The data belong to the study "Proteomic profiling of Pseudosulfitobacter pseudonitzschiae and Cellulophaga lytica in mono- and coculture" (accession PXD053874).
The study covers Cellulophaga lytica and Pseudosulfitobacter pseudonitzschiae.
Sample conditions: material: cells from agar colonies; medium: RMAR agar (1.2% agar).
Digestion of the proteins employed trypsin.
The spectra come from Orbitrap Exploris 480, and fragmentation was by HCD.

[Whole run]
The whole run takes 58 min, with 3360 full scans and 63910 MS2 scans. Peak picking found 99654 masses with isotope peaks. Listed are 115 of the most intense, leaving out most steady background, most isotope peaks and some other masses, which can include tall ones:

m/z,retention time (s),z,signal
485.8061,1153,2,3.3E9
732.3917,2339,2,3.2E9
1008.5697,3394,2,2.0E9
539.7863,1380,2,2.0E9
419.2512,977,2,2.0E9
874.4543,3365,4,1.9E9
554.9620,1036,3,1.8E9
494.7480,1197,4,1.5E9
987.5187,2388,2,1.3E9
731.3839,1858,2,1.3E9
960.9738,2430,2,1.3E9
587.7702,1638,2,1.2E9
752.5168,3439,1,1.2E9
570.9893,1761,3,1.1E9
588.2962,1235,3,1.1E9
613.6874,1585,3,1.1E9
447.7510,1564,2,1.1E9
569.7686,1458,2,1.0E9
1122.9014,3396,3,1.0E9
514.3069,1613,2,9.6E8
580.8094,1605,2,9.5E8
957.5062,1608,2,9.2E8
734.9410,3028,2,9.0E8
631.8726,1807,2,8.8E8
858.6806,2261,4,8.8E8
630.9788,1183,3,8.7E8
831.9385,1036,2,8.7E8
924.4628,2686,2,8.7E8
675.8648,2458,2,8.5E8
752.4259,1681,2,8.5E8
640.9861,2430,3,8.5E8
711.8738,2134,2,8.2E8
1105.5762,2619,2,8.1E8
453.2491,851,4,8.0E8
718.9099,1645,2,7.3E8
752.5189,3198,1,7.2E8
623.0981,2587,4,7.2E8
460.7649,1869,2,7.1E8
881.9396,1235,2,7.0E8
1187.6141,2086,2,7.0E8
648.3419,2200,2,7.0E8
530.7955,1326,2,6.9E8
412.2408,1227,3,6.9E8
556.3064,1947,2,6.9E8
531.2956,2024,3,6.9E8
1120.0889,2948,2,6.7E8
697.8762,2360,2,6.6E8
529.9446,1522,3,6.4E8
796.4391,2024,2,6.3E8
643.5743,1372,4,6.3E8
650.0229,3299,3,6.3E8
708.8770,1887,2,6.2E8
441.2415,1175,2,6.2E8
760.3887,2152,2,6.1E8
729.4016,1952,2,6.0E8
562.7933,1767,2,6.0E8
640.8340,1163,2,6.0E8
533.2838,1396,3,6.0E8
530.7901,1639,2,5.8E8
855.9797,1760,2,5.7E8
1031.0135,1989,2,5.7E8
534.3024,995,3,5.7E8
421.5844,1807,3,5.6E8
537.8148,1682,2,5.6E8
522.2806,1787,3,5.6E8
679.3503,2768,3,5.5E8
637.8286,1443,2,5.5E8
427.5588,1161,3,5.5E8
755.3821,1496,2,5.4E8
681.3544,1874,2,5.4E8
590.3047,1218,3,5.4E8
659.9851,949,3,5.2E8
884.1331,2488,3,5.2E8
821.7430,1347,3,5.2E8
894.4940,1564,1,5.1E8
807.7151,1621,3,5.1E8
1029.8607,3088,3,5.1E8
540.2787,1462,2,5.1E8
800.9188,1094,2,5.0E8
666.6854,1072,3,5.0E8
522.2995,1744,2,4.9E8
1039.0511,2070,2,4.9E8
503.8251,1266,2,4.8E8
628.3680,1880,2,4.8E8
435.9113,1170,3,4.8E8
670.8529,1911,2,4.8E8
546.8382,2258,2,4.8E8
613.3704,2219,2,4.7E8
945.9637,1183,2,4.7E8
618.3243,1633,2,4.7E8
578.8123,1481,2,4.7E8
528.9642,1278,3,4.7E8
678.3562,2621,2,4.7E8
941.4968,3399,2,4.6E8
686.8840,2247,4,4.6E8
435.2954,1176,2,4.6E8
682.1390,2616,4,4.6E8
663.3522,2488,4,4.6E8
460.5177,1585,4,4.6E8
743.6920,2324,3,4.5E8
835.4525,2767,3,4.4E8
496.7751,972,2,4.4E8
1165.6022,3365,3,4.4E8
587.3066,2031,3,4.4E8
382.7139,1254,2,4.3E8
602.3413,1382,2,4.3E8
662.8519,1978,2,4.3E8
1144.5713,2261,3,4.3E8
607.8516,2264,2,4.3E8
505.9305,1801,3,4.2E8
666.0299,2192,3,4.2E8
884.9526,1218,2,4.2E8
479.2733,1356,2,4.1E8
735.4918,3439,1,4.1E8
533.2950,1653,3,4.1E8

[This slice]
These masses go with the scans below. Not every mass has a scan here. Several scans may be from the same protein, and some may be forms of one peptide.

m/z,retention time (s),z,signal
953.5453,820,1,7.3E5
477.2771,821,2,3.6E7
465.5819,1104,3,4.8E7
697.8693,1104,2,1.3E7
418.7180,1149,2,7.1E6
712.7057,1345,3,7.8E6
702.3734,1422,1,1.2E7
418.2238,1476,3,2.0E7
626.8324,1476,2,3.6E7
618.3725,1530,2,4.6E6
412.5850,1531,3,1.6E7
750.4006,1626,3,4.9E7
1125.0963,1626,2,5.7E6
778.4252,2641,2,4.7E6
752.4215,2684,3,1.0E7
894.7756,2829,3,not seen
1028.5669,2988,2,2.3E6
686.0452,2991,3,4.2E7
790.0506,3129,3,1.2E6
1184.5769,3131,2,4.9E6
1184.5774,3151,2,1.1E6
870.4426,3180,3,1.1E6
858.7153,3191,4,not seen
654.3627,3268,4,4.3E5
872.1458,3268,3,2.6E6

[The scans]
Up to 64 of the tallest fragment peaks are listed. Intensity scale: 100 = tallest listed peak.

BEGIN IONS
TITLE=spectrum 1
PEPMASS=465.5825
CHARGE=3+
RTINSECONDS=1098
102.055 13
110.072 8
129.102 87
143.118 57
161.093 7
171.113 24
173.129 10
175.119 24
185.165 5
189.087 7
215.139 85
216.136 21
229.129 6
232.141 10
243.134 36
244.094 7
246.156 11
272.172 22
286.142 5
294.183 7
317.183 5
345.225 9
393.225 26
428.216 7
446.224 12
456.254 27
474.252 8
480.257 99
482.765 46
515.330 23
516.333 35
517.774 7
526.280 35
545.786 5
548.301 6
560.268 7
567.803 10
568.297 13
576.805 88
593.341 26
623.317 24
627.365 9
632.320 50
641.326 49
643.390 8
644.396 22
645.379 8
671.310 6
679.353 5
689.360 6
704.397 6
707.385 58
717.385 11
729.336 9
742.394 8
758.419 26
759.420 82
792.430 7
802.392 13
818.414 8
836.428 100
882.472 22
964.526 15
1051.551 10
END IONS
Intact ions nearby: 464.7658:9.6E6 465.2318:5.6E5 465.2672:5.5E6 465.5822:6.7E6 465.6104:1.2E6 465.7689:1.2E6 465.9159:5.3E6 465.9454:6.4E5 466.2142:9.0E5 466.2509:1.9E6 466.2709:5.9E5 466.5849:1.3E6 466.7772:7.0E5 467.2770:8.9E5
Interpretation: LETSKENISFAR
Match confidence: confident, 99%
Source protein: Chaperone protein HtpG (Celly_0492, F0R9Z8)
Matched peaks: E immonium 102.06 | int TS-CO 161.09 | y1 175.12 | int TS 189.09 | a2 215.14 | int SK 216.14 | y2-NH3 229.13 | b2 243.13 | int EN 244.09 | y2 246.16 | int TSK 317.18 | y3 393.23 | int ETSK 446.22 | y8-NH3(2+) 474.25 | y4 480.26 | y8(2+) 482.77 | y9(2+) 526.28 | y10-H2O(2+) 567.80 | y10-NH3(2+) 568.30 | y10(2+) 576.81 | y5 593.34 | y11-H2O(2+) 632.32 | y11(2+) 641.33 | y6 707.39 | b7 802.39 | y7-H2O 818.41 | y7 836.43 | y8 964.53 | y9 1051.55
Probably co-isolated: AVDQGLIGR (2+, m/z 464.76): b2 171.11 | y2 232.14 | b3 286.14 | y3 345.23 | y5 515.33 | y6 643.39 | y7 758.42

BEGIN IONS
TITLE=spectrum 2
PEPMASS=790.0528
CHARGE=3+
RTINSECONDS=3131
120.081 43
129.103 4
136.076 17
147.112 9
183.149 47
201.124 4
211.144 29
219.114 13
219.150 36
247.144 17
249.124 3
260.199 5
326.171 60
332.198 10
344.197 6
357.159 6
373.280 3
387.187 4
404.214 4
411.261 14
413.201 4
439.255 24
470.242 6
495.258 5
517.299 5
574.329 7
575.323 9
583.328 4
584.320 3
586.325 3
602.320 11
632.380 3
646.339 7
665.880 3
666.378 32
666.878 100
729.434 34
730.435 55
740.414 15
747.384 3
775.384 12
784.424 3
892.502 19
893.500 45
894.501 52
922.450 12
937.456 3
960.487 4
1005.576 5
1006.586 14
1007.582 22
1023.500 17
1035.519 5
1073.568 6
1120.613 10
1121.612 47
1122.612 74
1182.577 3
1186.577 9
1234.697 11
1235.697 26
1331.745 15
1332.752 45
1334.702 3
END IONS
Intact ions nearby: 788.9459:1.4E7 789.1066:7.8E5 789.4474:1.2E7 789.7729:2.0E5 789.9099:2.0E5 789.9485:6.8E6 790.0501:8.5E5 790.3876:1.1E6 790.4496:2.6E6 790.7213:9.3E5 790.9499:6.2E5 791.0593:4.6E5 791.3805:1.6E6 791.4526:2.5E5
Interpretation: FALYPTVDGAFYTFEELQEK
Match confidence: confident, 99%
Source protein: Chaperone protein HtpG (Celly_0492, F0R9Z8)
Matched peaks: F immonium 120.08 | y1-H2O 129.10 | Y immonium 136.08 | y1 147.11 | b2 219.11 | b3 332.20 | y3-NH3 387.19 | y3 404.21 | b4 495.26 | y4 517.30 | y5 646.34 | y6 775.38 | y7 922.45 | y16(2+) 937.46 | y8 1023.50 | b10 1035.52 | b11 1182.58 | y9 1186.58
Probably co-isolated: VFPLDIYPMQLLK (2+, m/z 788.94): b2 247.14 | y2 260.20 | b3 344.20 | y3 373.28 | y5 632.38 | y6 729.43 | y7 892.50 | y8 1005.58 | y9 1120.61

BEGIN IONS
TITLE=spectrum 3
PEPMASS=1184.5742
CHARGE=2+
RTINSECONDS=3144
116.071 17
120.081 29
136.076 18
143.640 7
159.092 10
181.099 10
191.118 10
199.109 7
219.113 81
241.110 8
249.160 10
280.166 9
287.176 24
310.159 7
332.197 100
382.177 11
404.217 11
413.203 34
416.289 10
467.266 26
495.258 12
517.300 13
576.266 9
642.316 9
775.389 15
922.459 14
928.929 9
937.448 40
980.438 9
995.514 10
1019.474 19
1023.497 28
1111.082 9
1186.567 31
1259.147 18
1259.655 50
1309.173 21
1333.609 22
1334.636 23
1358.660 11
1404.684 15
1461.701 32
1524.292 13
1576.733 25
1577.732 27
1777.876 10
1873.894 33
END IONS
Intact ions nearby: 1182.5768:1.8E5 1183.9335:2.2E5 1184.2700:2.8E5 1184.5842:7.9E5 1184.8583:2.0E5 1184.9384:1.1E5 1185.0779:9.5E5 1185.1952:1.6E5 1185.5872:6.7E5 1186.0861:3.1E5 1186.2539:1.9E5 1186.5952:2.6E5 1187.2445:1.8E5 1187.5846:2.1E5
The same neutral mass as scan 2, in a different charge state and at about the same time. Recurring here: that scan's b4, y3, y4, y6, y7, y8, y9 and y16(2+).
Interpretation: FALYPTVDGAFYTFEELQEK
Match confidence: confident, 99%
Source protein: Chaperone protein HtpG (Celly_0492, F0R9Z8)
Matched peaks: F immonium 120.08 | Y immonium 136.08 | int PT-H2O 181.10 | a2 191.12 | int PT 199.11 | b2 219.11 | b3 332.20 | int AFY 382.18 | y3 404.22 | int PTVD 413.20 | a4 467.27 | b4 495.26 | y4 517.30 | y6 775.39 | y7 922.46 | y16-NH3(2+) 928.93 | y16(2+) 937.45 | y8 1023.50 | y9 1186.57 | y10 1333.61 | y11 1404.68 | y12 1461.70 | y13 1576.73 | y13 iso1 1577.73 | y16 1873.89

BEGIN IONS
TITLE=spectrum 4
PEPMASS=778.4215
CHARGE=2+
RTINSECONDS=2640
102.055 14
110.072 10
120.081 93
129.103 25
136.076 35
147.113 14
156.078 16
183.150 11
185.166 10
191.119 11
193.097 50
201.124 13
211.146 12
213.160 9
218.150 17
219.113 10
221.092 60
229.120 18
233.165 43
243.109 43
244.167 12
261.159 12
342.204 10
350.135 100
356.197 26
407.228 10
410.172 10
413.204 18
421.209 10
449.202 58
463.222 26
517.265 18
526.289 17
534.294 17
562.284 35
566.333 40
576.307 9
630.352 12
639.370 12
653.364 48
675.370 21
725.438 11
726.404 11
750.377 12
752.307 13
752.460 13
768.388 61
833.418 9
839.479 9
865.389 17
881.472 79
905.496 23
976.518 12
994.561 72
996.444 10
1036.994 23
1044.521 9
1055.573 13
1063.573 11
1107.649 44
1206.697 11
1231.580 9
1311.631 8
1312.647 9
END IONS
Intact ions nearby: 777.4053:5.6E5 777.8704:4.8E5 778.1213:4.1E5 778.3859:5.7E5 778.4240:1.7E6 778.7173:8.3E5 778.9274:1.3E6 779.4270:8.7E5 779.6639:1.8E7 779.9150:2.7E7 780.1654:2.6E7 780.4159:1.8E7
Interpretation: GYEVLLLDSPIISH
Match confidence: confident, 99%
Source protein: Chaperone protein HtpG (Celly_0492, F0R9Z8)
Matched peaks: E immonium 102.06 | H immonium 110.07 | Y immonium 136.08 | y1 156.08 | int PI-CO 183.15 | int VL-CO 185.17 | a2 193.10 | int IS 201.12 | int PI 211.15 | int VL 213.16 | b2 221.09 | int EV 229.12 | y2 243.11 | int EVL 342.20 | b3 350.14 | y3 356.20 | int LDSP 413.20 | a4 421.21 | b4 449.20 | a5 534.29 | b5 562.28 | y5 566.33 | y6 653.36 | b6 675.37 | y7-H2O 750.38 | y7 768.39 | y8 881.47 | y9 994.56 | y10 1107.65 | y11 1206.70

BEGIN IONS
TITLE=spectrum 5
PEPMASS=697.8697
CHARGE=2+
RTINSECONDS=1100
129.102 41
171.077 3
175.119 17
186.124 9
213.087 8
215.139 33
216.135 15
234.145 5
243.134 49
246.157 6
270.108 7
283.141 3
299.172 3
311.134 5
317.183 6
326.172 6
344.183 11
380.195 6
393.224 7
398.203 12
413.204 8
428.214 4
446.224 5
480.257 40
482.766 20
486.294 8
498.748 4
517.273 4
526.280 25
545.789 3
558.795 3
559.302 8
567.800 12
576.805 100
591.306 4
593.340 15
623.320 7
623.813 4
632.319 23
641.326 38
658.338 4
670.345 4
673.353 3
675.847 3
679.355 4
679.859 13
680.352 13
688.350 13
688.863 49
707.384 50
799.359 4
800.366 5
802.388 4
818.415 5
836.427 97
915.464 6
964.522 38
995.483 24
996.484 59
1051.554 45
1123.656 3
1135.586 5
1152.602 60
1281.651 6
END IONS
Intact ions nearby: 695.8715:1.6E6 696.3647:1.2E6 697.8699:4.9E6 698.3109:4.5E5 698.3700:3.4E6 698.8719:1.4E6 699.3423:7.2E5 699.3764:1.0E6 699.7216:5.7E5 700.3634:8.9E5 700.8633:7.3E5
The same neutral mass as scan 1, at another charge and at about the same time. Recurring here: scan 1's y6, y7, y8, y8(2+), y9, y9(2+), y10(2+) and y11(2+).
Interpretation: LETSKENISFAR
Match confidence: confident, 99%
Source protein: Chaperone protein HtpG (Celly_0492, F0R9Z8)
Matched peaks: y1 175.12 | a2 215.14 | int SK 216.14 | b2 243.13 | y2 246.16 | int TSK-H2O 299.17 | int TSK 317.18 | b3-H2O 326.17 | b3 344.18 | y3 393.22 | b4-H2O 413.20 | int ETSK 446.22 | y4 480.26 | y8(2+) 482.77 | y9-H2O(2+) 517.27 | y9(2+) 526.28 | y10-H2O(2+) 567.80 | y10(2+) 576.81 | y5 593.34 | y11-H2O(2+) 632.32 | y11(2+) 641.33 | b6-H2O 670.35 | b6 688.35 | precursor-H2O(2+) 688.86 | y6 707.38 | b7 802.39 | y7-H2O 818.42 | y7 836.43 | y8 964.52 | y9 1051.55 | y10 1152.60 | y11 1281.65

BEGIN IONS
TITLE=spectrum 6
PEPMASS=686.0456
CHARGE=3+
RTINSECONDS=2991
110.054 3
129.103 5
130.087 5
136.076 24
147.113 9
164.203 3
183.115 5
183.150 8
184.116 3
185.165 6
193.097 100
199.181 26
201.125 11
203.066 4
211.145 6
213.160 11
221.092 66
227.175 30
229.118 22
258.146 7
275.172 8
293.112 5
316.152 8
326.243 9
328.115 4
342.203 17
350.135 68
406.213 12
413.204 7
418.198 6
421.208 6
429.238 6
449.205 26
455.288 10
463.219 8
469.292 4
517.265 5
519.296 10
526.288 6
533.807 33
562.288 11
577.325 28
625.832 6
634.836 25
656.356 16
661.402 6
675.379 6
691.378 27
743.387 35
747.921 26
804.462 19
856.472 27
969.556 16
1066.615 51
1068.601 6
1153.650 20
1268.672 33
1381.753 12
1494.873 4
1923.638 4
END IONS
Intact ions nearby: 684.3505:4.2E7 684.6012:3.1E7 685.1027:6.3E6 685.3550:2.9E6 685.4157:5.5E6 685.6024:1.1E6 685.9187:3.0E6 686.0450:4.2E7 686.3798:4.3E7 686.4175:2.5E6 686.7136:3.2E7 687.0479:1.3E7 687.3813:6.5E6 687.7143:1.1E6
Compared with scan 4, this peptide measures about 500.29 Da heavier. The peaks in common include scan 4's b2, b3, b4, b5 and b6. Moved by the same mass: that scan's y1 to 656.36 (y5 here), y2 to 743.39 (y6 here), y3 to 856.47 (y7 here), y5 to 1066.62 (y9 here), y6 to 1153.65 (y10 here).
Interpretation: GYEVLLLDSPIISHLMQK
Match confidence: confident, 99%
Source protein: Chaperone protein HtpG (Celly_0492, F0R9Z8)
Matched peaks: y1-H2O 129.10 | y1-NH3 130.09 | Y immonium 136.08 | y1 147.11 | int IS-H2O 183.12 | int PI-CO 183.15 | int VL-CO 185.17 | a2 193.10 | int LL-CO 199.18 | int IS 201.13 | int DS 203.07 | int PI 211.15 | int VL 213.16 | b2 221.09 | int LL 227.18 | int EV 229.12 | y2-NH3 258.15 | y2 275.17 | int YE 293.11 | int LDS 316.15 | int VLL 326.24 | int EVL 342.20 | b3 350.14 | y3 406.21 | int LDSP 413.20 | a4 421.21 | int LLDS 429.24 | b4 449.21 | int EVLL 455.29 | y4 519.30 | y9(2+) 533.81 | b5 562.29 | y10(2+) 577.33 | y11-H2O(2+) 625.83 | y11(2+) 634.84 | y5 656.36 | int PIISHL 661.40 | b6 675.38 | y12(2+) 691.38 | y6 743.39 | y13(2+) 747.92 | y14(2+) 804.46 | y7 856.47 | y8 969.56 | y9 1066.62 | y10 1153.65 | y11 1268.67 | y12 1381.75

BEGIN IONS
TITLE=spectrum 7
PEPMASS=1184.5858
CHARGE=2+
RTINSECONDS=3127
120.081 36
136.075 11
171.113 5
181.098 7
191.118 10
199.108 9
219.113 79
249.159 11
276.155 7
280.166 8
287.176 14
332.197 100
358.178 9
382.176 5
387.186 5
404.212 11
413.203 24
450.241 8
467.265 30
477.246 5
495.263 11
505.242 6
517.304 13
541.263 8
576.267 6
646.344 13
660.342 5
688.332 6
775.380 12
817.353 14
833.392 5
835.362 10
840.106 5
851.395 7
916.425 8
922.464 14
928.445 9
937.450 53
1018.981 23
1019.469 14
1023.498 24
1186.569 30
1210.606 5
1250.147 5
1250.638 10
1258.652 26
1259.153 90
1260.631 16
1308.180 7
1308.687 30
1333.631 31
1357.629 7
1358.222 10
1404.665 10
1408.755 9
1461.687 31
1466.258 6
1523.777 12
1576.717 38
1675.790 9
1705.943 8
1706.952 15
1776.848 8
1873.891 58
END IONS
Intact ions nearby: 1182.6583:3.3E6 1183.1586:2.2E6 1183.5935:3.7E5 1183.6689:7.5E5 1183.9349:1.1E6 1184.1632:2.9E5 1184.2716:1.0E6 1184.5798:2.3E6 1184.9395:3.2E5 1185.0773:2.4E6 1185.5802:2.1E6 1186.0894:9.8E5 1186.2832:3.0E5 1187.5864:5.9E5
Same neutral mass as scan 2, at another charge and at about the same time. The peaks in common include scan 2's y3, y4, y5, y6, y7, y8, y9 and y16(2+).
Interpretation: FALYPTVDGAFYTFEELQEK
Match confidence: probable, 90%
Source protein: Chaperone protein HtpG (Celly_0492, F0R9Z8)
Matched peaks: F immonium 120.08 | Y immonium 136.08 | int PT-CO 171.11 | int PT-H2O 181.10 | a2 191.12 | int PT 199.11 | b2 219.11 | y2 276.16 | b3 332.20 | int AFY 382.18 | y3-NH3 387.19 | y3 404.21 | int PTVD 413.20 | a4 467.27 | b4-H2O 477.25 | b4 495.26 | y4 517.30 | int PTVDGA 541.26 | y5 646.34 | y6 775.38 | y7 922.46 | y16-H2O(2+) 928.45 | y16(2+) 937.45 | y17(2+) 1018.98 | y8 1023.50 | y9 1186.57 | y10 1333.63 | y11 1404.67 | y12 1461.69 | y13 1576.72 | y14 1675.79 | y15 1776.85 | y16 1873.89

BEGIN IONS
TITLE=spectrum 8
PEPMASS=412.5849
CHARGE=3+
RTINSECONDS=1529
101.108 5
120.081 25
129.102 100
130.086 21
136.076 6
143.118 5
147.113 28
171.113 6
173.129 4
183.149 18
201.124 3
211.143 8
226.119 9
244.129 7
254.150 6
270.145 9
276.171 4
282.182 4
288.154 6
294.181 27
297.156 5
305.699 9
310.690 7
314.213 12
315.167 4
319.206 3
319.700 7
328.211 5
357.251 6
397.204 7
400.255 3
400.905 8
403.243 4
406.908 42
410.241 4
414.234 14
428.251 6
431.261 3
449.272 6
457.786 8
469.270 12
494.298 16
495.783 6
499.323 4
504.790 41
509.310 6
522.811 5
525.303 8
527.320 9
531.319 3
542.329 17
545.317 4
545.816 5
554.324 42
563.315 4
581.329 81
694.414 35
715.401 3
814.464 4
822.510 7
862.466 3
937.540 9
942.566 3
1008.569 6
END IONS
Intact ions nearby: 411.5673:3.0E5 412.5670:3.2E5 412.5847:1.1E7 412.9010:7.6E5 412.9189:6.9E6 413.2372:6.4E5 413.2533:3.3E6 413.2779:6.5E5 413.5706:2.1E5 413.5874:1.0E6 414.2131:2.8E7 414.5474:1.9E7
Interpretation: KVADKLSSLFK
Match confidence: confident, 99%
Source protein: Chaperone protein HtpG (Celly_0492, F0R9Z8)
Matched peaks: a1 101.11 | F immonium 120.08 | y1-H2O 129.10 | y1-NH3 130.09 | int VA-CO 143.12 | y1 147.11 | int VA 171.11 | int LS-CO 173.13 | int LS 201.12 | b2-NH3 211.14 | int DK 244.13 | int LSS-H2O 270.15 | y2-H2O 276.17 | b3-NH3 282.18 | int LSS 288.15 | y2 294.18 | int ADK 315.17 | b6-H2O(2+) 319.21 | b6-NH3(2+) 319.70 | b6(2+) 328.21 | b4-NH3 397.20 | y7-NH3(2+) 403.24 | precursor-NH3(3+) 406.91 | b4 414.23 | int ADKL 428.25 | y8(2+) 469.27 | y4 494.30 | y9-H2O(2+) 495.78 | y9(2+) 504.79 | b5-NH3 525.30 | b5 542.33 | b10(2+) 545.32 | y10-NH3(2+) 545.82 | y10(2+) 554.32 | y5-H2O 563.32 | y5 581.33 | y6 694.41 | y7 822.51 | y8 937.54 | b9 942.57 | y9 1008.57

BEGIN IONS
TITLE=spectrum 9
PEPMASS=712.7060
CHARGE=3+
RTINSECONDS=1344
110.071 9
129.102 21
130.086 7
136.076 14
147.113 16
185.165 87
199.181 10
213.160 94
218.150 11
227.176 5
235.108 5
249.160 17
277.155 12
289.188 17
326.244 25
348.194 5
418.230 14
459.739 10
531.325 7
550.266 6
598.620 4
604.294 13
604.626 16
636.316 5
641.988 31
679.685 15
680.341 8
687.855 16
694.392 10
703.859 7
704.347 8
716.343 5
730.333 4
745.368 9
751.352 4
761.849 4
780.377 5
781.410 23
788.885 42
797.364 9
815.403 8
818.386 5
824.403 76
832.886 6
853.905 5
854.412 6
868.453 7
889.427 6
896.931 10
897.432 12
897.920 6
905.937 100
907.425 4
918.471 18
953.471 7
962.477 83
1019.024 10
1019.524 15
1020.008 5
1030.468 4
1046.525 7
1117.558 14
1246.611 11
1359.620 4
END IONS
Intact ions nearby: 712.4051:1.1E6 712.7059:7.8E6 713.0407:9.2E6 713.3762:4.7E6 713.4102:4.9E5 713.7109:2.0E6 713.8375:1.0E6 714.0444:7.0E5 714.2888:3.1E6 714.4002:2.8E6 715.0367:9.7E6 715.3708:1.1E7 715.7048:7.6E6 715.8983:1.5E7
Interpretation: VLLYASDKEAQHSYIEAAK
Match confidence: confident, 99%
Source protein: Chaperone protein HtpG (Celly_0492, F0R9Z8)
Matched peaks: H immonium 110.07 | y1-H2O 129.10 | y1-NH3 130.09 | Y immonium 136.08 | y1 147.11 | a2 185.17 | int LL-CO 199.18 | b2 213.16 | y2 218.15 | int LL 227.18 | int YA 235.11 | int LY-CO 249.16 | int LY 277.16 | y3 289.19 | b3 326.24 | int LYA 348.19 | y4 418.23 | y8(2+) 459.74 | y16(3+) 604.29 | y16(3+) iso1 604.63 | y17(3+) 641.99 | y18(3+) 679.69 | y12(2+) 687.86 | y13(2+) 745.37 | y14-NH3(2+) 780.38 | y7 781.41 | y14(2+) 788.89 | y15-H2O(2+) 815.40 | y15(2+) 824.40 | y16-H2O(2+) 896.93 | y16-H2O(2+) iso1 897.43 | y16(2+) 905.94 | y8 918.47 | y17-H2O(2+) 953.47 | y17(2+) 962.48 | y18(2+) 1019.02 | y18(2+) iso1 1019.52 | y9 1046.53 | y10 1117.56 | y11 1246.61

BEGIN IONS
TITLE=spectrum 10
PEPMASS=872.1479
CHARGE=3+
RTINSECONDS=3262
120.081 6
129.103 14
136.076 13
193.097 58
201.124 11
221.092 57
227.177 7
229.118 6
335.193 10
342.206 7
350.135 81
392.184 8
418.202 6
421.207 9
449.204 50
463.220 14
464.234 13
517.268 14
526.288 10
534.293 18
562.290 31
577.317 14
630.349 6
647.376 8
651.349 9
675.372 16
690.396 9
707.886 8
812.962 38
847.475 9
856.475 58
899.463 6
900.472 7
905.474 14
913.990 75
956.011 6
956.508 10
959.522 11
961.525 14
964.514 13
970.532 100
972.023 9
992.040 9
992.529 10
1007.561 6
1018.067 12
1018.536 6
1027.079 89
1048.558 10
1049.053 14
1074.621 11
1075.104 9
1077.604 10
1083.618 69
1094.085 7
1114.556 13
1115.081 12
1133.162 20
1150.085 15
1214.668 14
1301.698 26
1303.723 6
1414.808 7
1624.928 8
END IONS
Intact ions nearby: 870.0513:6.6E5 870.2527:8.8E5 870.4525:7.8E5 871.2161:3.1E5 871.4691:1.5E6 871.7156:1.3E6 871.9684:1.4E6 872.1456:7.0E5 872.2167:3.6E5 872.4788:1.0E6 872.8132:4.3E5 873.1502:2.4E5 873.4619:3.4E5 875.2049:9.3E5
Against scan 6, the neutral mass is about 558.31 Da heavier. Recurring here: that scan's b2, b3, b4, b5 and b6. Shifted by that mass: scan 6's y3 to 964.51 (y8 here), y4 to 1077.60 (y9 here), y5 to 1214.67 (y10 here), y6 to 1301.70 (y11 here), y9 to 1624.93 (y14 here).
Interpretation: GYEVLLLDSPIISHLMQKLETSK
Match confidence: confident, 99%
Source protein: Chaperone protein HtpG (Celly_0492, F0R9Z8)
Matched peaks: y1-H2O 129.10 | Y immonium 136.08 | a2 193.10 | int IS 201.12 | b2 221.09 | int LL 227.18 | int EV 229.12 | y3 335.19 | int EVL 342.21 | b3 350.14 | int YEV 392.18 | a4 421.21 | b4 449.20 | y4 464.23 | a5 534.29 | b5 562.29 | y5 577.32 | a6 647.38 | y11(2+) 651.35 | b6 675.37 | y12(2+) 707.89 | y14(2+) 812.96 | y15-H2O(2+) 847.48 | y15(2+) 856.48 | y16-NH3(2+) 905.47 | y16(2+) 913.99 | y17-H2O(2+) 961.53 | y8 964.51 | y17(2+) 970.53 | y18-H2O(2+) 1018.07 | y18(2+) 1027.08 | y19-H2O(2+) 1074.62 | y19-NH3(2+) 1075.10 | y9 1077.60 | y19(2+) 1083.62 | y20(2+) 1133.16 | y10 1214.67 | y11 1301.70 | y14 1624.93

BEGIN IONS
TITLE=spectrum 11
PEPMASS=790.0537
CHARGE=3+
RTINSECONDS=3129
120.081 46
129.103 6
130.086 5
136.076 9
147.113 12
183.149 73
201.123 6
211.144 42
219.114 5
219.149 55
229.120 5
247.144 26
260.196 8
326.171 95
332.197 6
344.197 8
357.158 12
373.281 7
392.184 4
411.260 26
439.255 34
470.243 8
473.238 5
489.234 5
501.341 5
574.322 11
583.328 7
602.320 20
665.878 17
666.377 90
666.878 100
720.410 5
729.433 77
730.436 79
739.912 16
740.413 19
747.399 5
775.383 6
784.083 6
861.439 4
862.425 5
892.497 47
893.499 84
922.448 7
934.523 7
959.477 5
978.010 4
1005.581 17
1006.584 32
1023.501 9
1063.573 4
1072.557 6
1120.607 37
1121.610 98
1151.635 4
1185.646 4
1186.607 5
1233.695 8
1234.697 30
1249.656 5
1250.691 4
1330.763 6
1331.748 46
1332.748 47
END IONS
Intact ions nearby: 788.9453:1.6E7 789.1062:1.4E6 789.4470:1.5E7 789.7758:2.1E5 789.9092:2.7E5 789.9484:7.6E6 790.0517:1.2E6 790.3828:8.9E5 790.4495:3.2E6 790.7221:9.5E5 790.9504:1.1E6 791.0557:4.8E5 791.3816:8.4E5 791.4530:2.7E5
Same precursor as scan 2 and at about the same time. Shared peaks include scan 2's b2, b3, y1, y6, y7 and y8.
Interpretation: FALYPTVDGAFYTFEELQEK
Match confidence: probable, 90%
Source protein: Chaperone protein HtpG (Celly_0492, F0R9Z8)
Matched peaks: F immonium 120.08 | y1-H2O 129.10 | y1-NH3 130.09 | Y immonium 136.08 | y1 147.11 | b2 219.11 | b3 332.20 | y6 775.38 | y7 922.45 | y8 1023.50
Probably co-isolated: VFPLDIYPMQLLK (2+, m/z 788.94): b2 247.14 | y2 260.20 | b3 344.20 | y3 373.28 | y4 501.34 | y6 729.43 | y7 892.50 | y8 1005.58 | y9 1120.61 | y10 1233.70

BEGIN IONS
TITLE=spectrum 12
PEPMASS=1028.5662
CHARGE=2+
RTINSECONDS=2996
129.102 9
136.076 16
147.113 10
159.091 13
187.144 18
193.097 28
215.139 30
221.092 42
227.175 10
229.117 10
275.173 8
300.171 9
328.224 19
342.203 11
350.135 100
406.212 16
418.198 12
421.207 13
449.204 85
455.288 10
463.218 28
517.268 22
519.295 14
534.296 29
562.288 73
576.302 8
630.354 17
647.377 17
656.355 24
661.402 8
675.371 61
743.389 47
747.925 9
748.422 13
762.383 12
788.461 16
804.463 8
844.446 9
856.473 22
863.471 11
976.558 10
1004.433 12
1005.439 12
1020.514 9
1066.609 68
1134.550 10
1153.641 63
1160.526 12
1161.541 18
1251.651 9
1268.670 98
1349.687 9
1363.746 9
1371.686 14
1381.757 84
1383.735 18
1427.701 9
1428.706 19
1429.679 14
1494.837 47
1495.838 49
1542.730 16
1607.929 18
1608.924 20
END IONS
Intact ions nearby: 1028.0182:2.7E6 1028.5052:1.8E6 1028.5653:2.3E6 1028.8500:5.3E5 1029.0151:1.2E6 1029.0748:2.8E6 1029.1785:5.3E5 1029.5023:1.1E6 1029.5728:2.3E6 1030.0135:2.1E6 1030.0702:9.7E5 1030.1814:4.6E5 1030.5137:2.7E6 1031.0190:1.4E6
Same neutral mass as scan 6, in a different charge state and at about the same time. Shared peaks include scan 6's y6, y7, y9, y10, y11, y12, y13(2+) and y14(2+).
Interpretation: GYEVLLLDSPIISHLMQK
Match confidence: confident, 99%
Source protein: Chaperone protein HtpG (Celly_0492, F0R9Z8)
Matched peaks: y1-H2O 129.10 | Y immonium 136.08 | y1 147.11 | a2 193.10 | b2 221.09 | int LL 227.18 | int EV 229.12 | y2 275.17 | int EVL 342.20 | b3 350.14 | y3 406.21 | a4 421.21 | b4 449.20 | int EVLL 455.29 | y4 519.30 | a5 534.30 | b5 562.29 | a6 647.38 | y5 656.36 | int PIISHL 661.40 | b6 675.37 | y6 743.39 | y13(2+) 747.93 | y13(2+) iso1 748.42 | b7 788.46 | y14(2+) 804.46 | y7 856.47 | y9 1066.61 | y10 1153.64 | y11-NH3 1251.65 | y11 1268.67 | y12-H2O 1363.75 | y12 1381.76 | y13 1494.84 | y13 iso1 1495.84 | y14 1607.93 | y14 iso1 1608.92

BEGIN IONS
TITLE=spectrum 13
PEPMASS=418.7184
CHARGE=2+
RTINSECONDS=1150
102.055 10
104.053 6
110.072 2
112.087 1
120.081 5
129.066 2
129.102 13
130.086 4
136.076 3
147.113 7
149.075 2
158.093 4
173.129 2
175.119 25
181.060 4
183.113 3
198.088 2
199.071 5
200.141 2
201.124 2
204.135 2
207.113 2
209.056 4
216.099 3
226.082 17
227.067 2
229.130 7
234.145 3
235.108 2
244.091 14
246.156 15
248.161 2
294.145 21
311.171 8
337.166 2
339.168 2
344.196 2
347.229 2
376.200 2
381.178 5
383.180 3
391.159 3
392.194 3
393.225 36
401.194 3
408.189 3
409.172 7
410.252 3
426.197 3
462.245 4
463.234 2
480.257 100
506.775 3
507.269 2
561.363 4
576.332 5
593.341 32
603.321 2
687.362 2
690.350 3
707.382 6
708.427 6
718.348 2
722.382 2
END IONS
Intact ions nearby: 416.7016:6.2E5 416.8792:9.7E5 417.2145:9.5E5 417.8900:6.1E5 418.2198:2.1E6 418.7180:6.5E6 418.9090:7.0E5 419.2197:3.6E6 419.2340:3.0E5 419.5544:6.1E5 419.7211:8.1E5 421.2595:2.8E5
Compared with scan 5, this peptide measures about 558.30 Da lighter. Shared peaks include that scan's y1, y2, y3, y4, y5 and y6. Moved by the same mass: scan 5's b7 to 244.09 (b2 here).
Interpretation: ENISFAR
Match confidence: confident, 99%
Source protein: Chaperone protein HtpG (Celly_0492, F0R9Z8)
Matched peaks: a1 102.06 | R-NH3 immonium 112.09 | F immonium 120.08 | y1-NH3 158.09 | int IS-CO 173.13 | y1 175.12 | int IS-H2O 183.11 | int IS 201.12 | int SF-CO 207.11 | a2 216.10 | b2-H2O 226.08 | b2-NH3 227.07 | y2-NH3 229.13 | int SF 235.11 | b2 244.09 | y2 246.16 | b3-H2O 339.17 | y3-NH3 376.20 | y3 393.23 | b4-H2O 426.20 | y4-H2O 462.25 | y4-NH3 463.23 | y4 480.26 | y5 593.34 | y6-NH3 690.35 | y6 707.38

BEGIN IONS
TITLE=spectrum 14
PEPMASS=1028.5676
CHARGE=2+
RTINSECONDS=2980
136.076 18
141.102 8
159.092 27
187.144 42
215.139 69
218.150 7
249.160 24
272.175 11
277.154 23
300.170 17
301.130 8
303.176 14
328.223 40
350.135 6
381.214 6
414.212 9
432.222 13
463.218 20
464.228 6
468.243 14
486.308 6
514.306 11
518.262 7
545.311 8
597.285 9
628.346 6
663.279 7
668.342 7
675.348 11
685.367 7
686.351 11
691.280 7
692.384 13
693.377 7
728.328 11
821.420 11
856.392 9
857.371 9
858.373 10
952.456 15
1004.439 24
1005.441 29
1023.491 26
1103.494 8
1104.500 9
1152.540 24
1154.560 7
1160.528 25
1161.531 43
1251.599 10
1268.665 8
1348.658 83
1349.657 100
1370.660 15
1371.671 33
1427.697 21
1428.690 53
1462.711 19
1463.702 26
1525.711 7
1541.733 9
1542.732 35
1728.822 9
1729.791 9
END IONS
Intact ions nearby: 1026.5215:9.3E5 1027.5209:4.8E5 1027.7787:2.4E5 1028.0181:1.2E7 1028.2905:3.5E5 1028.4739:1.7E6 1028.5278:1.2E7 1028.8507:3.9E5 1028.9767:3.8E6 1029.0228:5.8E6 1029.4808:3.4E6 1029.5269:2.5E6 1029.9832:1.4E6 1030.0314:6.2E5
Interpretation: GYEVLLLDSPIISHLMQK
Match confidence: possible, 55%
Source protein: Chaperone protein HtpG (Celly_0492, F0R9Z8), if the peptide is right
Matched peaks: Y immonium 136.08 | b3 350.14 | y11 1268.67
Probably co-isolated: YLADMNPVEAMEFIEQR (2+, m/z 1028.47): b2 277.15 | y2 303.18 | y3 432.22 | b4 463.22 | y6 821.42 | y7 952.46 | y8 1023.49 | b10 1104.50 | y9 1152.54 | y10 1251.60 | y11 1348.66

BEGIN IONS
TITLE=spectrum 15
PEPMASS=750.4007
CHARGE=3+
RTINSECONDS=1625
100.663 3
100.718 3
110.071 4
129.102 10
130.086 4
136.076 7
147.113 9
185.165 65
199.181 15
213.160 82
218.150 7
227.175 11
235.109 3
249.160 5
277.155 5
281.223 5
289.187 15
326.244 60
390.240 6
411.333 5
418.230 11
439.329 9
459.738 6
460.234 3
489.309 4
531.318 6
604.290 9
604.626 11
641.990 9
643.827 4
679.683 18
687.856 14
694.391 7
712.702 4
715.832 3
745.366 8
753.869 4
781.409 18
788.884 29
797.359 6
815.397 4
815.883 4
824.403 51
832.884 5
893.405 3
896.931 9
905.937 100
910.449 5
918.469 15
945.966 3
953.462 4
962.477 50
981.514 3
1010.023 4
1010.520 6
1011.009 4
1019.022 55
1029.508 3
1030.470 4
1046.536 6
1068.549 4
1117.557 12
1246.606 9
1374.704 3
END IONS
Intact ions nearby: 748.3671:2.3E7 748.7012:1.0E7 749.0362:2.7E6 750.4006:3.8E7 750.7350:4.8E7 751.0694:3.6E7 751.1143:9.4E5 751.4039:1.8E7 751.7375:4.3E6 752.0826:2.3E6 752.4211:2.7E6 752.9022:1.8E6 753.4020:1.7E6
Against scan 9, the neutral mass is about 113.08 Da heavier. The peaks in common include scan 9's y13(2+), y14(2+), y15(2+), y16(2+), y17(2+), y17(3+), y18(2+) and y18(3+). Moved by the same mass: scan 9's b2 to 326.24 (b3 here), b3 to 439.33 (b4 here).
Interpretation: LVLLYASDKEAQHSYIEAAK
Match confidence: confident, 99%
Source protein: Chaperone protein HtpG (Celly_0492, F0R9Z8)
Matched peaks: H immonium 110.07 | y1-H2O 129.10 | y1-NH3 130.09 | Y immonium 136.08 | y1 147.11 | a2 185.17 | int LL-CO 199.18 | b2 213.16 | y2 218.15 | int LL 227.18 | int YA 235.11 | int LY-CO 249.16 | int LY 277.16 | y3 289.19 | b3 326.24 | int LLY 390.24 | a4 411.33 | y4 418.23 | b4 439.33 | y8(2+) 459.74 | int VLLY 489.31 | y5 531.32 | y17(3+) 641.99 | y18(3+) 679.68 | y12(2+) 687.86 | y19(3+) 712.70 | y13(2+) 745.37 | y7 781.41 | y14(2+) 788.88 | y15-H2O(2+) 815.40 | y15-NH3(2+) 815.88 | y15(2+) 824.40 | y16-H2O(2+) 896.93 | y16(2+) 905.94 | y8 918.47 | y17(2+) 962.48 | y18-H2O(2+) 1010.02 | y18-H2O(2+) iso1 1010.52 | y18(2+) 1019.02 | y9-NH3 1029.51 | y9 1046.54 | y19(2+) 1068.55 | y10 1117.56 | y11 1246.61 | y12 1374.70

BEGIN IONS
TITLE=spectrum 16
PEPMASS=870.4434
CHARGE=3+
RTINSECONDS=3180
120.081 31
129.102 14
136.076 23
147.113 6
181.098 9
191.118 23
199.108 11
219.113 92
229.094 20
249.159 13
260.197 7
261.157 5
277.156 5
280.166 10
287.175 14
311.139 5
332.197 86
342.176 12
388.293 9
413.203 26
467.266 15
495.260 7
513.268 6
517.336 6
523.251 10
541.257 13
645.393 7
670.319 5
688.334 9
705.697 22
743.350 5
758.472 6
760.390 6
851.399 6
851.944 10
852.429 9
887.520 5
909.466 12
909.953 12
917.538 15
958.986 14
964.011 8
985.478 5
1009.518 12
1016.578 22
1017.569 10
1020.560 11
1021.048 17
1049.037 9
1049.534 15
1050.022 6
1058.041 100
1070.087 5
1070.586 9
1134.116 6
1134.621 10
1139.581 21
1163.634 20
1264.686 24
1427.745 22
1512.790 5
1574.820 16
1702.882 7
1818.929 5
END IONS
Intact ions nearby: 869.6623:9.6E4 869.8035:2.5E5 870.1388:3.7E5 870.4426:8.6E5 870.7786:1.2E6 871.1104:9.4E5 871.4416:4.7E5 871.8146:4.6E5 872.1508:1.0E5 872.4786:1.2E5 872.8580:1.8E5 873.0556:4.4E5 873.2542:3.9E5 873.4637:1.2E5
Compared with scan 7, this peptide measures about 241.15 Da heavier. Shared peaks include scan 7's b2, b3 and b4. Shifted by that mass, divided by the ion's charge: that scan's y4 to 758.47 (y6 here), y7 to 1163.63 (y9 here), y9 to 1427.75 (y11 here), y16(2+) to 1058.04 (y18(2+) here), y17(2+) to 1139.58 (y19(2+) here).
Interpretation: FALYPTVDGAFYTFEELQEKIK
Match confidence: confident, 99%
Source protein: Chaperone protein HtpG (Celly_0492, F0R9Z8)
Matched peaks: F immonium 120.08 | y1-H2O 129.10 | Y immonium 136.08 | y1 147.11 | int PT-H2O 181.10 | a2 191.12 | int PT 199.11 | b2 219.11 | int LY-CO 249.16 | y2 260.20 | int LY 277.16 | int FY 311.14 | b3 332.20 | y3 388.29 | int PTVD 413.20 | a4 467.27 | b4 495.26 | y4 517.34 | y5 645.39 | y6 758.47 | y14(2+) 851.94 | y7 887.52 | y15(2+) 909.47 | y16(2+) 958.99 | y17(2+) 1009.52 | y8 1016.58 | y18-H2O(2+) 1049.04 | y18-NH3(2+) 1049.53 | y18(2+) 1058.04 | y19(2+) 1139.58 | y9 1163.63 | y10 1264.69 | y11 1427.75 | y12 1574.82 | y14 1702.88

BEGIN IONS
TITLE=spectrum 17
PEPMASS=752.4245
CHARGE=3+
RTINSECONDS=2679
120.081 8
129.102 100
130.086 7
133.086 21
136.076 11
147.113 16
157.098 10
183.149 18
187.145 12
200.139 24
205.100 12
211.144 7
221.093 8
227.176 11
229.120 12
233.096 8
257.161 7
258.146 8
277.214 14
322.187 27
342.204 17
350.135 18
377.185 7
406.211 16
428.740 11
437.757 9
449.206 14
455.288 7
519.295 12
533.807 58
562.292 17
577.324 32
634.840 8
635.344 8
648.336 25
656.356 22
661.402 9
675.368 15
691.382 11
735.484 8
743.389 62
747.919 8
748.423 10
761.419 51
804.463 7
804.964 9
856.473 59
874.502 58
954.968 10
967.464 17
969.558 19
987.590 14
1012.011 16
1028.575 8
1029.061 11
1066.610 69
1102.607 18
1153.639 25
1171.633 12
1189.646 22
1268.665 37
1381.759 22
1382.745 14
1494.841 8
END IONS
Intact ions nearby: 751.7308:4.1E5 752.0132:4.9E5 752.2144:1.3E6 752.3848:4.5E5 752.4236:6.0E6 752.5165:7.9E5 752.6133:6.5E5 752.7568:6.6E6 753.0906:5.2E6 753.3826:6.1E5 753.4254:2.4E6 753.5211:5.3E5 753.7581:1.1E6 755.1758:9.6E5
Compared with scan 12, the neutral mass is about 199.13 Da heavier. The peaks in common include scan 12's y7, y9, y10, y11, y12, y13, y13(2+) and y14(2+). Shifted by that mass: scan 12's b4 to 648.34 (b6 here), b5 to 761.42 (b7 here), b6 to 874.50 (b8 here), b7 to 987.59 (b9 here).
Interpretation: AKGYEVLLLDSPIISHLMQK
Match confidence: confident, 99%
Source protein: Chaperone protein HtpG (Celly_0492, F0R9Z8)
Matched peaks: b3-H2O(2+) 120.08 | y1-H2O 129.10 | y1-NH3 130.09 | Y immonium 136.08 | y1 147.11 | int PI-CO 183.15 | b2 200.14 | int PI 211.14 | int GY 221.09 | int LL 227.18 | int EV 229.12 | b3 257.16 | y2-NH3 258.15 | int EVL 342.20 | int GYE 350.14 | y3 406.21 | y7(2+) 428.74 | b8(2+) 437.76 | int GYEV 449.21 | int EVLL 455.29 | y4 519.30 | y9(2+) 533.81 | y10(2+) 577.32 | y11(2+) 634.84 | b12-NH3(2+) 635.34 | b6 648.34 | y5 656.36 | int PIISHL 661.40 | y12(2+) 691.38 | y6 743.39 | y13(2+) 747.92 | b14-NH3(2+) 748.42 | b7 761.42 | y14(2+) 804.46 | y14(2+) iso1 804.96 | y7 856.47 | b8 874.50 | y8 969.56 | b9 987.59 | y18(2+) 1028.58 | y9 1066.61 | b10 1102.61 | y10 1153.64 | b11-H2O 1171.63 | b11 1189.65 | y11 1268.67 | y12 1381.76 | b13-NH3 1382.75 | y13 1494.84

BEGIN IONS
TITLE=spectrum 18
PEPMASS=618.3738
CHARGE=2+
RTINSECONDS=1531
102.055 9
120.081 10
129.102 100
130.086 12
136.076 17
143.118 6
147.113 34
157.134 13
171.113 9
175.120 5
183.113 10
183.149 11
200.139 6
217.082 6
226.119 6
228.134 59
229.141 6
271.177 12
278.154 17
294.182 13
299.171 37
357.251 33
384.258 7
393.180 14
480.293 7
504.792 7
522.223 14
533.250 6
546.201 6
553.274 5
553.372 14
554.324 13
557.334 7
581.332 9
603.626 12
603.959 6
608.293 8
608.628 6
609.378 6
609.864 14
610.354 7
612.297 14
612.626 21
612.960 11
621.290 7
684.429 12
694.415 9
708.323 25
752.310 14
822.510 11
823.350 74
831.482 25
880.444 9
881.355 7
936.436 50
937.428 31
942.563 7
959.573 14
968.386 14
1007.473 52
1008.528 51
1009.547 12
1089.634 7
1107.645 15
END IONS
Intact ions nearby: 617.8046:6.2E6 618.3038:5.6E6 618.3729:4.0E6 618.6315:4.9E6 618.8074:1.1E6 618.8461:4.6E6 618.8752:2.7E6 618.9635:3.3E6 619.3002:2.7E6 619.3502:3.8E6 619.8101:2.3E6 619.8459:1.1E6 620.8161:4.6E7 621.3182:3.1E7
The same neutral mass as scan 8, at another charge and at about the same time. Shared peaks include scan 8's b9, y1, y2, y5, y6, y7, y9(2+) and y10(2+).
Interpretation: KVADKLSSLFK
Match confidence: confident, 99%
Source protein: Chaperone protein HtpG (Celly_0492, F0R9Z8)
Matched peaks: F immonium 120.08 | y1-H2O 129.10 | y1-NH3 130.09 | y1 147.11 | y2 294.18 | y9(2+) 504.79 | y10(2+) 554.32 | y5 581.33 | precursor-NH3(2+) 609.86 | y6 694.42 | y7 822.51 | b9 942.56 | b10 1089.63 | y10 1107.65
Probably co-isolated: AGVAIDSVEDMK (2+, m/z 617.80): b3 228.13 | y2 278.15 | b4 299.17 | y3 393.18 | y4 522.22 | y5 621.29 | y6 708.32 | y7 823.35 | y8 936.44 | y9 1007.47

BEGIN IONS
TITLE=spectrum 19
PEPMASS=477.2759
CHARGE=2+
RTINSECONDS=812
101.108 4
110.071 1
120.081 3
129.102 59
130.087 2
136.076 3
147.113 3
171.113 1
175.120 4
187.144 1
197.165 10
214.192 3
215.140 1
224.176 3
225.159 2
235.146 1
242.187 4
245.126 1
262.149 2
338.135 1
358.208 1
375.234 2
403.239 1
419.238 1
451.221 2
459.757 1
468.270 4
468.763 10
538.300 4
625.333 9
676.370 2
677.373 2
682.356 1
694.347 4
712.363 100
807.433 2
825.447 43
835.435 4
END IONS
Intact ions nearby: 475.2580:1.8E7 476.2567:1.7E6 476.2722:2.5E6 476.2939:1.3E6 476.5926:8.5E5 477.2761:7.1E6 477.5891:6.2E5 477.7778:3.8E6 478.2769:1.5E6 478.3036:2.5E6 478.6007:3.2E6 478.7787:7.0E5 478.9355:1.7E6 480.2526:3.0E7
Interpretation: KISSYISR
Match confidence: confident, 99%
Source protein: Chaperone protein HtpG (Celly_0492, F0R9Z8)
Matched peaks: a1 101.11 | Y immonium 136.08 | y1 175.12 | a2 214.19 | b2-H2O 224.18 | b2-NH3 225.16 | b2 242.19 | y2-NH3 245.13 | y2 262.15 | int SSY 338.14 | y3-NH3 358.21 | y3 375.23 | int ISSY 451.22 | precursor-H2O(2+) 468.27 | precursor-NH3(2+) 468.76 | y4 538.30 | y5 625.33 | y6-H2O 694.35 | y6 712.36 | y7-H2O 807.43 | y7 825.45

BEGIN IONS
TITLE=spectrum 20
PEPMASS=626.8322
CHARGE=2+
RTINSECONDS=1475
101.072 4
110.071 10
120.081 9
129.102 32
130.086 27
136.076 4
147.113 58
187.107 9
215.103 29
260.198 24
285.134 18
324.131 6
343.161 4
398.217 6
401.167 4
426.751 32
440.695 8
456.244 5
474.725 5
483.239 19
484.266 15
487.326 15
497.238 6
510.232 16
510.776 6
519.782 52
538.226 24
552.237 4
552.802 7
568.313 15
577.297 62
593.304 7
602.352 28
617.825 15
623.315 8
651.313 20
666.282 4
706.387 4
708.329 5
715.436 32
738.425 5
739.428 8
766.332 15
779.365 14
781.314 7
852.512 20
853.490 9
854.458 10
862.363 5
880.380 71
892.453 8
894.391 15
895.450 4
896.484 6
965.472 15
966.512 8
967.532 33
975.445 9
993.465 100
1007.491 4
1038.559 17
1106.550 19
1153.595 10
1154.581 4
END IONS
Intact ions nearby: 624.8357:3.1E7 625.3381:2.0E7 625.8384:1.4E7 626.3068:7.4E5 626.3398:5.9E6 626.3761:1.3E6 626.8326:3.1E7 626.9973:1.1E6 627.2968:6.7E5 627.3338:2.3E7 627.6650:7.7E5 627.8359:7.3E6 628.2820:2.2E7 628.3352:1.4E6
Interpretation: VDADHIDNLIK
Match confidence: confident, 99%
Source protein: Chaperone protein HtpG (Celly_0492, F0R9Z8)
Matched peaks: H immonium 110.07 | y1-H2O 129.10 | y1-NH3 130.09 | y1 147.11 | a2 187.11 | b2 215.10 | y2 260.20 | int ADH 324.13 | int IDN 343.16 | b4 401.17 | y7(2+) 426.75 | b8(2+) 440.70 | int IDNL 456.24 | y8(2+) 484.27 | y4 487.33 | b9(2+) 497.24 | a5 510.23 | y9-H2O(2+) 510.78 | y9(2+) 519.78 | b5 538.23 | y10(2+) 577.30 | y5 602.35 | precursor-H2O(2+) 617.83 | a6 623.32 | b6 651.31 | y6 715.44 | b7 766.33 | b8-H2O 862.36 | b8 880.38 | a9 965.47 | y8 967.53 | b9 993.47 | y9 1038.56 | b10 1106.55 | y10 1153.60

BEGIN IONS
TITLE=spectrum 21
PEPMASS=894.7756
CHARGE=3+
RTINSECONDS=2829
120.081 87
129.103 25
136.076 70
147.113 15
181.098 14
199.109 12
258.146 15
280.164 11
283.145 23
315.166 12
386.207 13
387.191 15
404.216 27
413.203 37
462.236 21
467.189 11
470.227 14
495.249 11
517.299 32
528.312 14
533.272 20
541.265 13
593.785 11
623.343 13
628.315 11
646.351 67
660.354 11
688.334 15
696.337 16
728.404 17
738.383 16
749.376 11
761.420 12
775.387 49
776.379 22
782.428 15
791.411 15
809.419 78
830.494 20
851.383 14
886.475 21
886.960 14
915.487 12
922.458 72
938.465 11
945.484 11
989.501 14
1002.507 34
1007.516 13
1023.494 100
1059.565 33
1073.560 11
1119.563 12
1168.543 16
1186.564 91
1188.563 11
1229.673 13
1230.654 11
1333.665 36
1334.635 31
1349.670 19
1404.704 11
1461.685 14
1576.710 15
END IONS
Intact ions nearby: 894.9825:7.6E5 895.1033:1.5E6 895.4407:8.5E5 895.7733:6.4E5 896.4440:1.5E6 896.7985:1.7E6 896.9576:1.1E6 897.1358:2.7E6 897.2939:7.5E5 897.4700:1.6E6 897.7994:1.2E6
Compared with scan 7, the neutral mass is about 314.15 Da heavier. The peaks in common include scan 7's y3, y4, y6, y7, y8, y9, y12 and y13. Moved by the same mass: that scan's b2 to 533.27 (b5 here), b3 to 646.35 (b6 here), b4 to 809.42 (b7 here).
Interpretation: ADKFALYPTVDGAFYTFEELQEK
Match confidence: confident, 99%
Source protein: Chaperone protein HtpG (Celly_0492, F0R9Z8)
Matched peaks: F immonium 120.08 | y1-H2O 129.10 | Y immonium 136.08 | y1 147.11 | int PT-H2O 181.10 | int PT 199.11 | y2-H2O 258.15 | b3 315.17 | y3-H2O 386.21 | y3-NH3 387.19 | y3 404.22 | int PTVD 413.20 | b4 462.24 | int PTVDG 470.23 | b9-H2O(2+) 495.25 | y4 517.30 | b5 533.27 | int PTVDGA 541.27 | y9(2+) 593.79 | b6 646.35 | y6 775.39 | b7-H2O 791.41 | b7 809.42 | y7 922.46 | b9-H2O 989.50 | b9 1007.52 | y8 1023.49 | y9-H2O 1168.54 | y9 1186.56 | b13 1349.67 | y12 1461.69 | y13 1576.71

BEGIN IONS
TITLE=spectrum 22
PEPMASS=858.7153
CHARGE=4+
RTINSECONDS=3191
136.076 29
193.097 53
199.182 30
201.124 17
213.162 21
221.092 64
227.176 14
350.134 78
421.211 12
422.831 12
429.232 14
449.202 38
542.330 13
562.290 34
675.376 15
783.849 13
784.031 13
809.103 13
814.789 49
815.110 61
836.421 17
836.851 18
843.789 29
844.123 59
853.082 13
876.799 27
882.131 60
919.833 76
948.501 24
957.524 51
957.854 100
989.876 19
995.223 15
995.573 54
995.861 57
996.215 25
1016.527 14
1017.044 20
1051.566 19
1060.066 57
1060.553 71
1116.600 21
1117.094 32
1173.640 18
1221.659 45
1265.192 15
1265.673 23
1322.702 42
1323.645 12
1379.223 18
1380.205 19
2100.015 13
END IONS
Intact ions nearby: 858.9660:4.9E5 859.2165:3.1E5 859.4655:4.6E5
Against scan 10, the neutral mass is about 817.41 Da heavier. Shared peaks include scan 10's b2, b3, b4, b5 and b6. Moved by the same mass, divided by the ion's charge: that scan's y11(2+) to 1060.07 (y18(2+) here), y12(2+) to 1116.60 (y19(2+) here), y14(2+) to 1221.66 (y21(2+) here), y15(2+) to 1265.19 (y22(2+) here), y16(2+) to 1322.70 (y23(2+) here).
Interpretation: GYEVLLLDSPIISHLMQKLETSKENISFAR
Match confidence: probable, 90%
Source protein: Chaperone protein HtpG (Celly_0492, F0R9Z8)
Matched peaks: Y immonium 136.08 | a2 193.10 | int LL-CO 199.18 | int IS 201.12 | int VL 213.16 | b2 221.09 | int LL 227.18 | b3 350.13 | a4 421.21 | b4 449.20 | b5 562.29 | b6 675.38 | y21(3+) 814.79 | y7 836.42 | y22(3+) 843.79 | y22(3+) iso1 844.12 | y23(3+) 882.13 | y24(3+) 919.83 | y25(3+) 957.52 | y25(3+) iso1 957.85 | y26(3+) 995.22 | y17(2+) 1016.53 | y9 1051.57 | y18(2+) 1060.07 | y19(2+) 1116.60 | y19(2+) iso1 1117.09 | y21(2+) 1221.66 | y22(2+) 1265.19 | y23(2+) 1322.70 | y24(2+) 1379.22

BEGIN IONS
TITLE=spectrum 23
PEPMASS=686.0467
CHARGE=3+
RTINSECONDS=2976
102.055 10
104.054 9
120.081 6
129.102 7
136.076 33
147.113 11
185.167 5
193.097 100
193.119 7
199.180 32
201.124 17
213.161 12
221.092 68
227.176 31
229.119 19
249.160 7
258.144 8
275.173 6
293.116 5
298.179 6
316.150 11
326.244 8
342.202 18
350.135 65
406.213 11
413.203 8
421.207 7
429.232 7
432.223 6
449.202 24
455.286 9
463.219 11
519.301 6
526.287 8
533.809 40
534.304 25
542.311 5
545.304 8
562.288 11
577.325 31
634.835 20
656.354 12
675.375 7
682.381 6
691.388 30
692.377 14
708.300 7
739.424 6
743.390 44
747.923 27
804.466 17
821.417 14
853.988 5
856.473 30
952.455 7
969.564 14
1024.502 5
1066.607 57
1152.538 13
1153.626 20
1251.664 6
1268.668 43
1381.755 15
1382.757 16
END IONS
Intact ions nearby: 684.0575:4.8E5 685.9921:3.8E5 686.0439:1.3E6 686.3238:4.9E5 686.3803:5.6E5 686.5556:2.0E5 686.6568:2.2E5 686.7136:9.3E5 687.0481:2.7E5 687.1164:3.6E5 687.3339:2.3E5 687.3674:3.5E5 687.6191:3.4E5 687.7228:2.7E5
The same neutral mass as scan 12, at another charge and at about the same time. Shared peaks include scan 12's y5, y6, y7, y9, y11, y12, y13(2+) and y14(2+).
Interpretation: GYEVLLLDSPIISHLMQK
Match confidence: confident, 99%
Source protein: Chaperone protein HtpG (Celly_0492, F0R9Z8)
Matched peaks: E immonium 102.06 | M immonium 104.05 | y1-H2O 129.10 | Y immonium 136.08 | y1 147.11 | int VL-CO 185.17 | a2 193.10 | int LL-CO 199.18 | int IS 201.12 | int VL 213.16 | b2 221.09 | int LL 227.18 | int EV 229.12 | y2-NH3 258.14 | y2 275.17 | int YE 293.12 | int SPI 298.18 | int LDS 316.15 | int VLL 326.24 | int EVL 342.20 | b3 350.14 | y3 406.21 | int LDSP 413.20 | a4 421.21 | b4 449.20 | int EVLL 455.29 | y4 519.30 | y9(2+) 533.81 | b5 562.29 | y10(2+) 577.33 | y11(2+) 634.84 | y5 656.35 | b6 675.38 | y12-H2O(2+) 682.38 | y12(2+) 691.39 | y6 743.39 | y13(2+) 747.92 | y14(2+) 804.47 | y7 856.47 | y8 969.56 | y9 1066.61 | y11 1268.67 | y12 1381.76 | b13-H2O 1382.76

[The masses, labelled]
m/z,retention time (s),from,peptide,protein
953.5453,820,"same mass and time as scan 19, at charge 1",KISSYISR,Chaperone protein HtpG (F0R9Z8)
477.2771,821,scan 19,KISSYISR,Chaperone protein HtpG (F0R9Z8)
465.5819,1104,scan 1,LETSKENISFAR,Chaperone protein HtpG (F0R9Z8)
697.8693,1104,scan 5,LETSKENISFAR,Chaperone protein HtpG (F0R9Z8)
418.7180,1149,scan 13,ENISFAR,Chaperone protein HtpG (F0R9Z8)
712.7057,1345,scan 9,VLLYASDKEAQHSYIEAAK,Chaperone protein HtpG (F0R9Z8)
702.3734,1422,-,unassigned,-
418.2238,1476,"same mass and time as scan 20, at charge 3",VDADHIDNLIK,Chaperone protein HtpG (F0R9Z8)
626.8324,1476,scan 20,VDADHIDNLIK,Chaperone protein HtpG (F0R9Z8)
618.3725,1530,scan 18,KVADKLSSLFK,Chaperone protein HtpG (F0R9Z8)
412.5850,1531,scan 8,KVADKLSSLFK,Chaperone protein HtpG (F0R9Z8)
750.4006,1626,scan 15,LVLLYASDKEAQHSYIEAAK,Chaperone protein HtpG (F0R9Z8)
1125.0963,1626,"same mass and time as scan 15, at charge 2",LVLLYASDKEAQHSYIEAAK,Chaperone protein HtpG (F0R9Z8)
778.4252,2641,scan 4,GYEVLLLDSPIISH,Chaperone protein HtpG (F0R9Z8)
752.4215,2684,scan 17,AKGYEVLLLDSPIISHLMQK,Chaperone protein HtpG (F0R9Z8)
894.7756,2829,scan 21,ADKFALYPTVDGAFYTFEELQEK,Chaperone protein HtpG (F0R9Z8)
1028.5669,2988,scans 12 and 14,GYEVLLLDSPIISHLMQK,Chaperone protein HtpG (F0R9Z8)
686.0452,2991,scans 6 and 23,GYEVLLLDSPIISHLMQK,Chaperone protein HtpG (F0R9Z8)
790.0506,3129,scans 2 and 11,FALYPTVDGAFYTFEELQEK,Chaperone protein HtpG (F0R9Z8)
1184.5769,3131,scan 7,FALYPTVDGAFYTFEELQEK,Chaperone protein HtpG (F0R9Z8)
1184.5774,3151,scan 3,FALYPTVDGAFYTFEELQEK,Chaperone protein HtpG (F0R9Z8)
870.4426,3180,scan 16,FALYPTVDGAFYTFEELQEKIK,Chaperone protein HtpG (F0R9Z8)
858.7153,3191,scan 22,GYEVLLLDSPIISHLMQKLETSKENISFAR,Chaperone protein HtpG (F0R9Z8)
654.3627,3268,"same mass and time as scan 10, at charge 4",GYEVLLLDSPIISHLMQKLETSK,Chaperone protein HtpG (F0R9Z8)
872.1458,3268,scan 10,GYEVLLLDSPIISHLMQKLETSK,Chaperone protein HtpG (F0R9Z8)

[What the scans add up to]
- Scans 1, 2, 3, 4, 5, 6, 7, 8, 9, 10, 11, 12, 13, 15, 16, 17, 18, 19, 20, 21, 22 and 23: 15 peptides of Chaperone protein HtpG (Celly_0492, F0R9Z8). These scans cover residues 349-367, 398-422 and 432-494 of its 629 residues. Scan 14 may belong here too.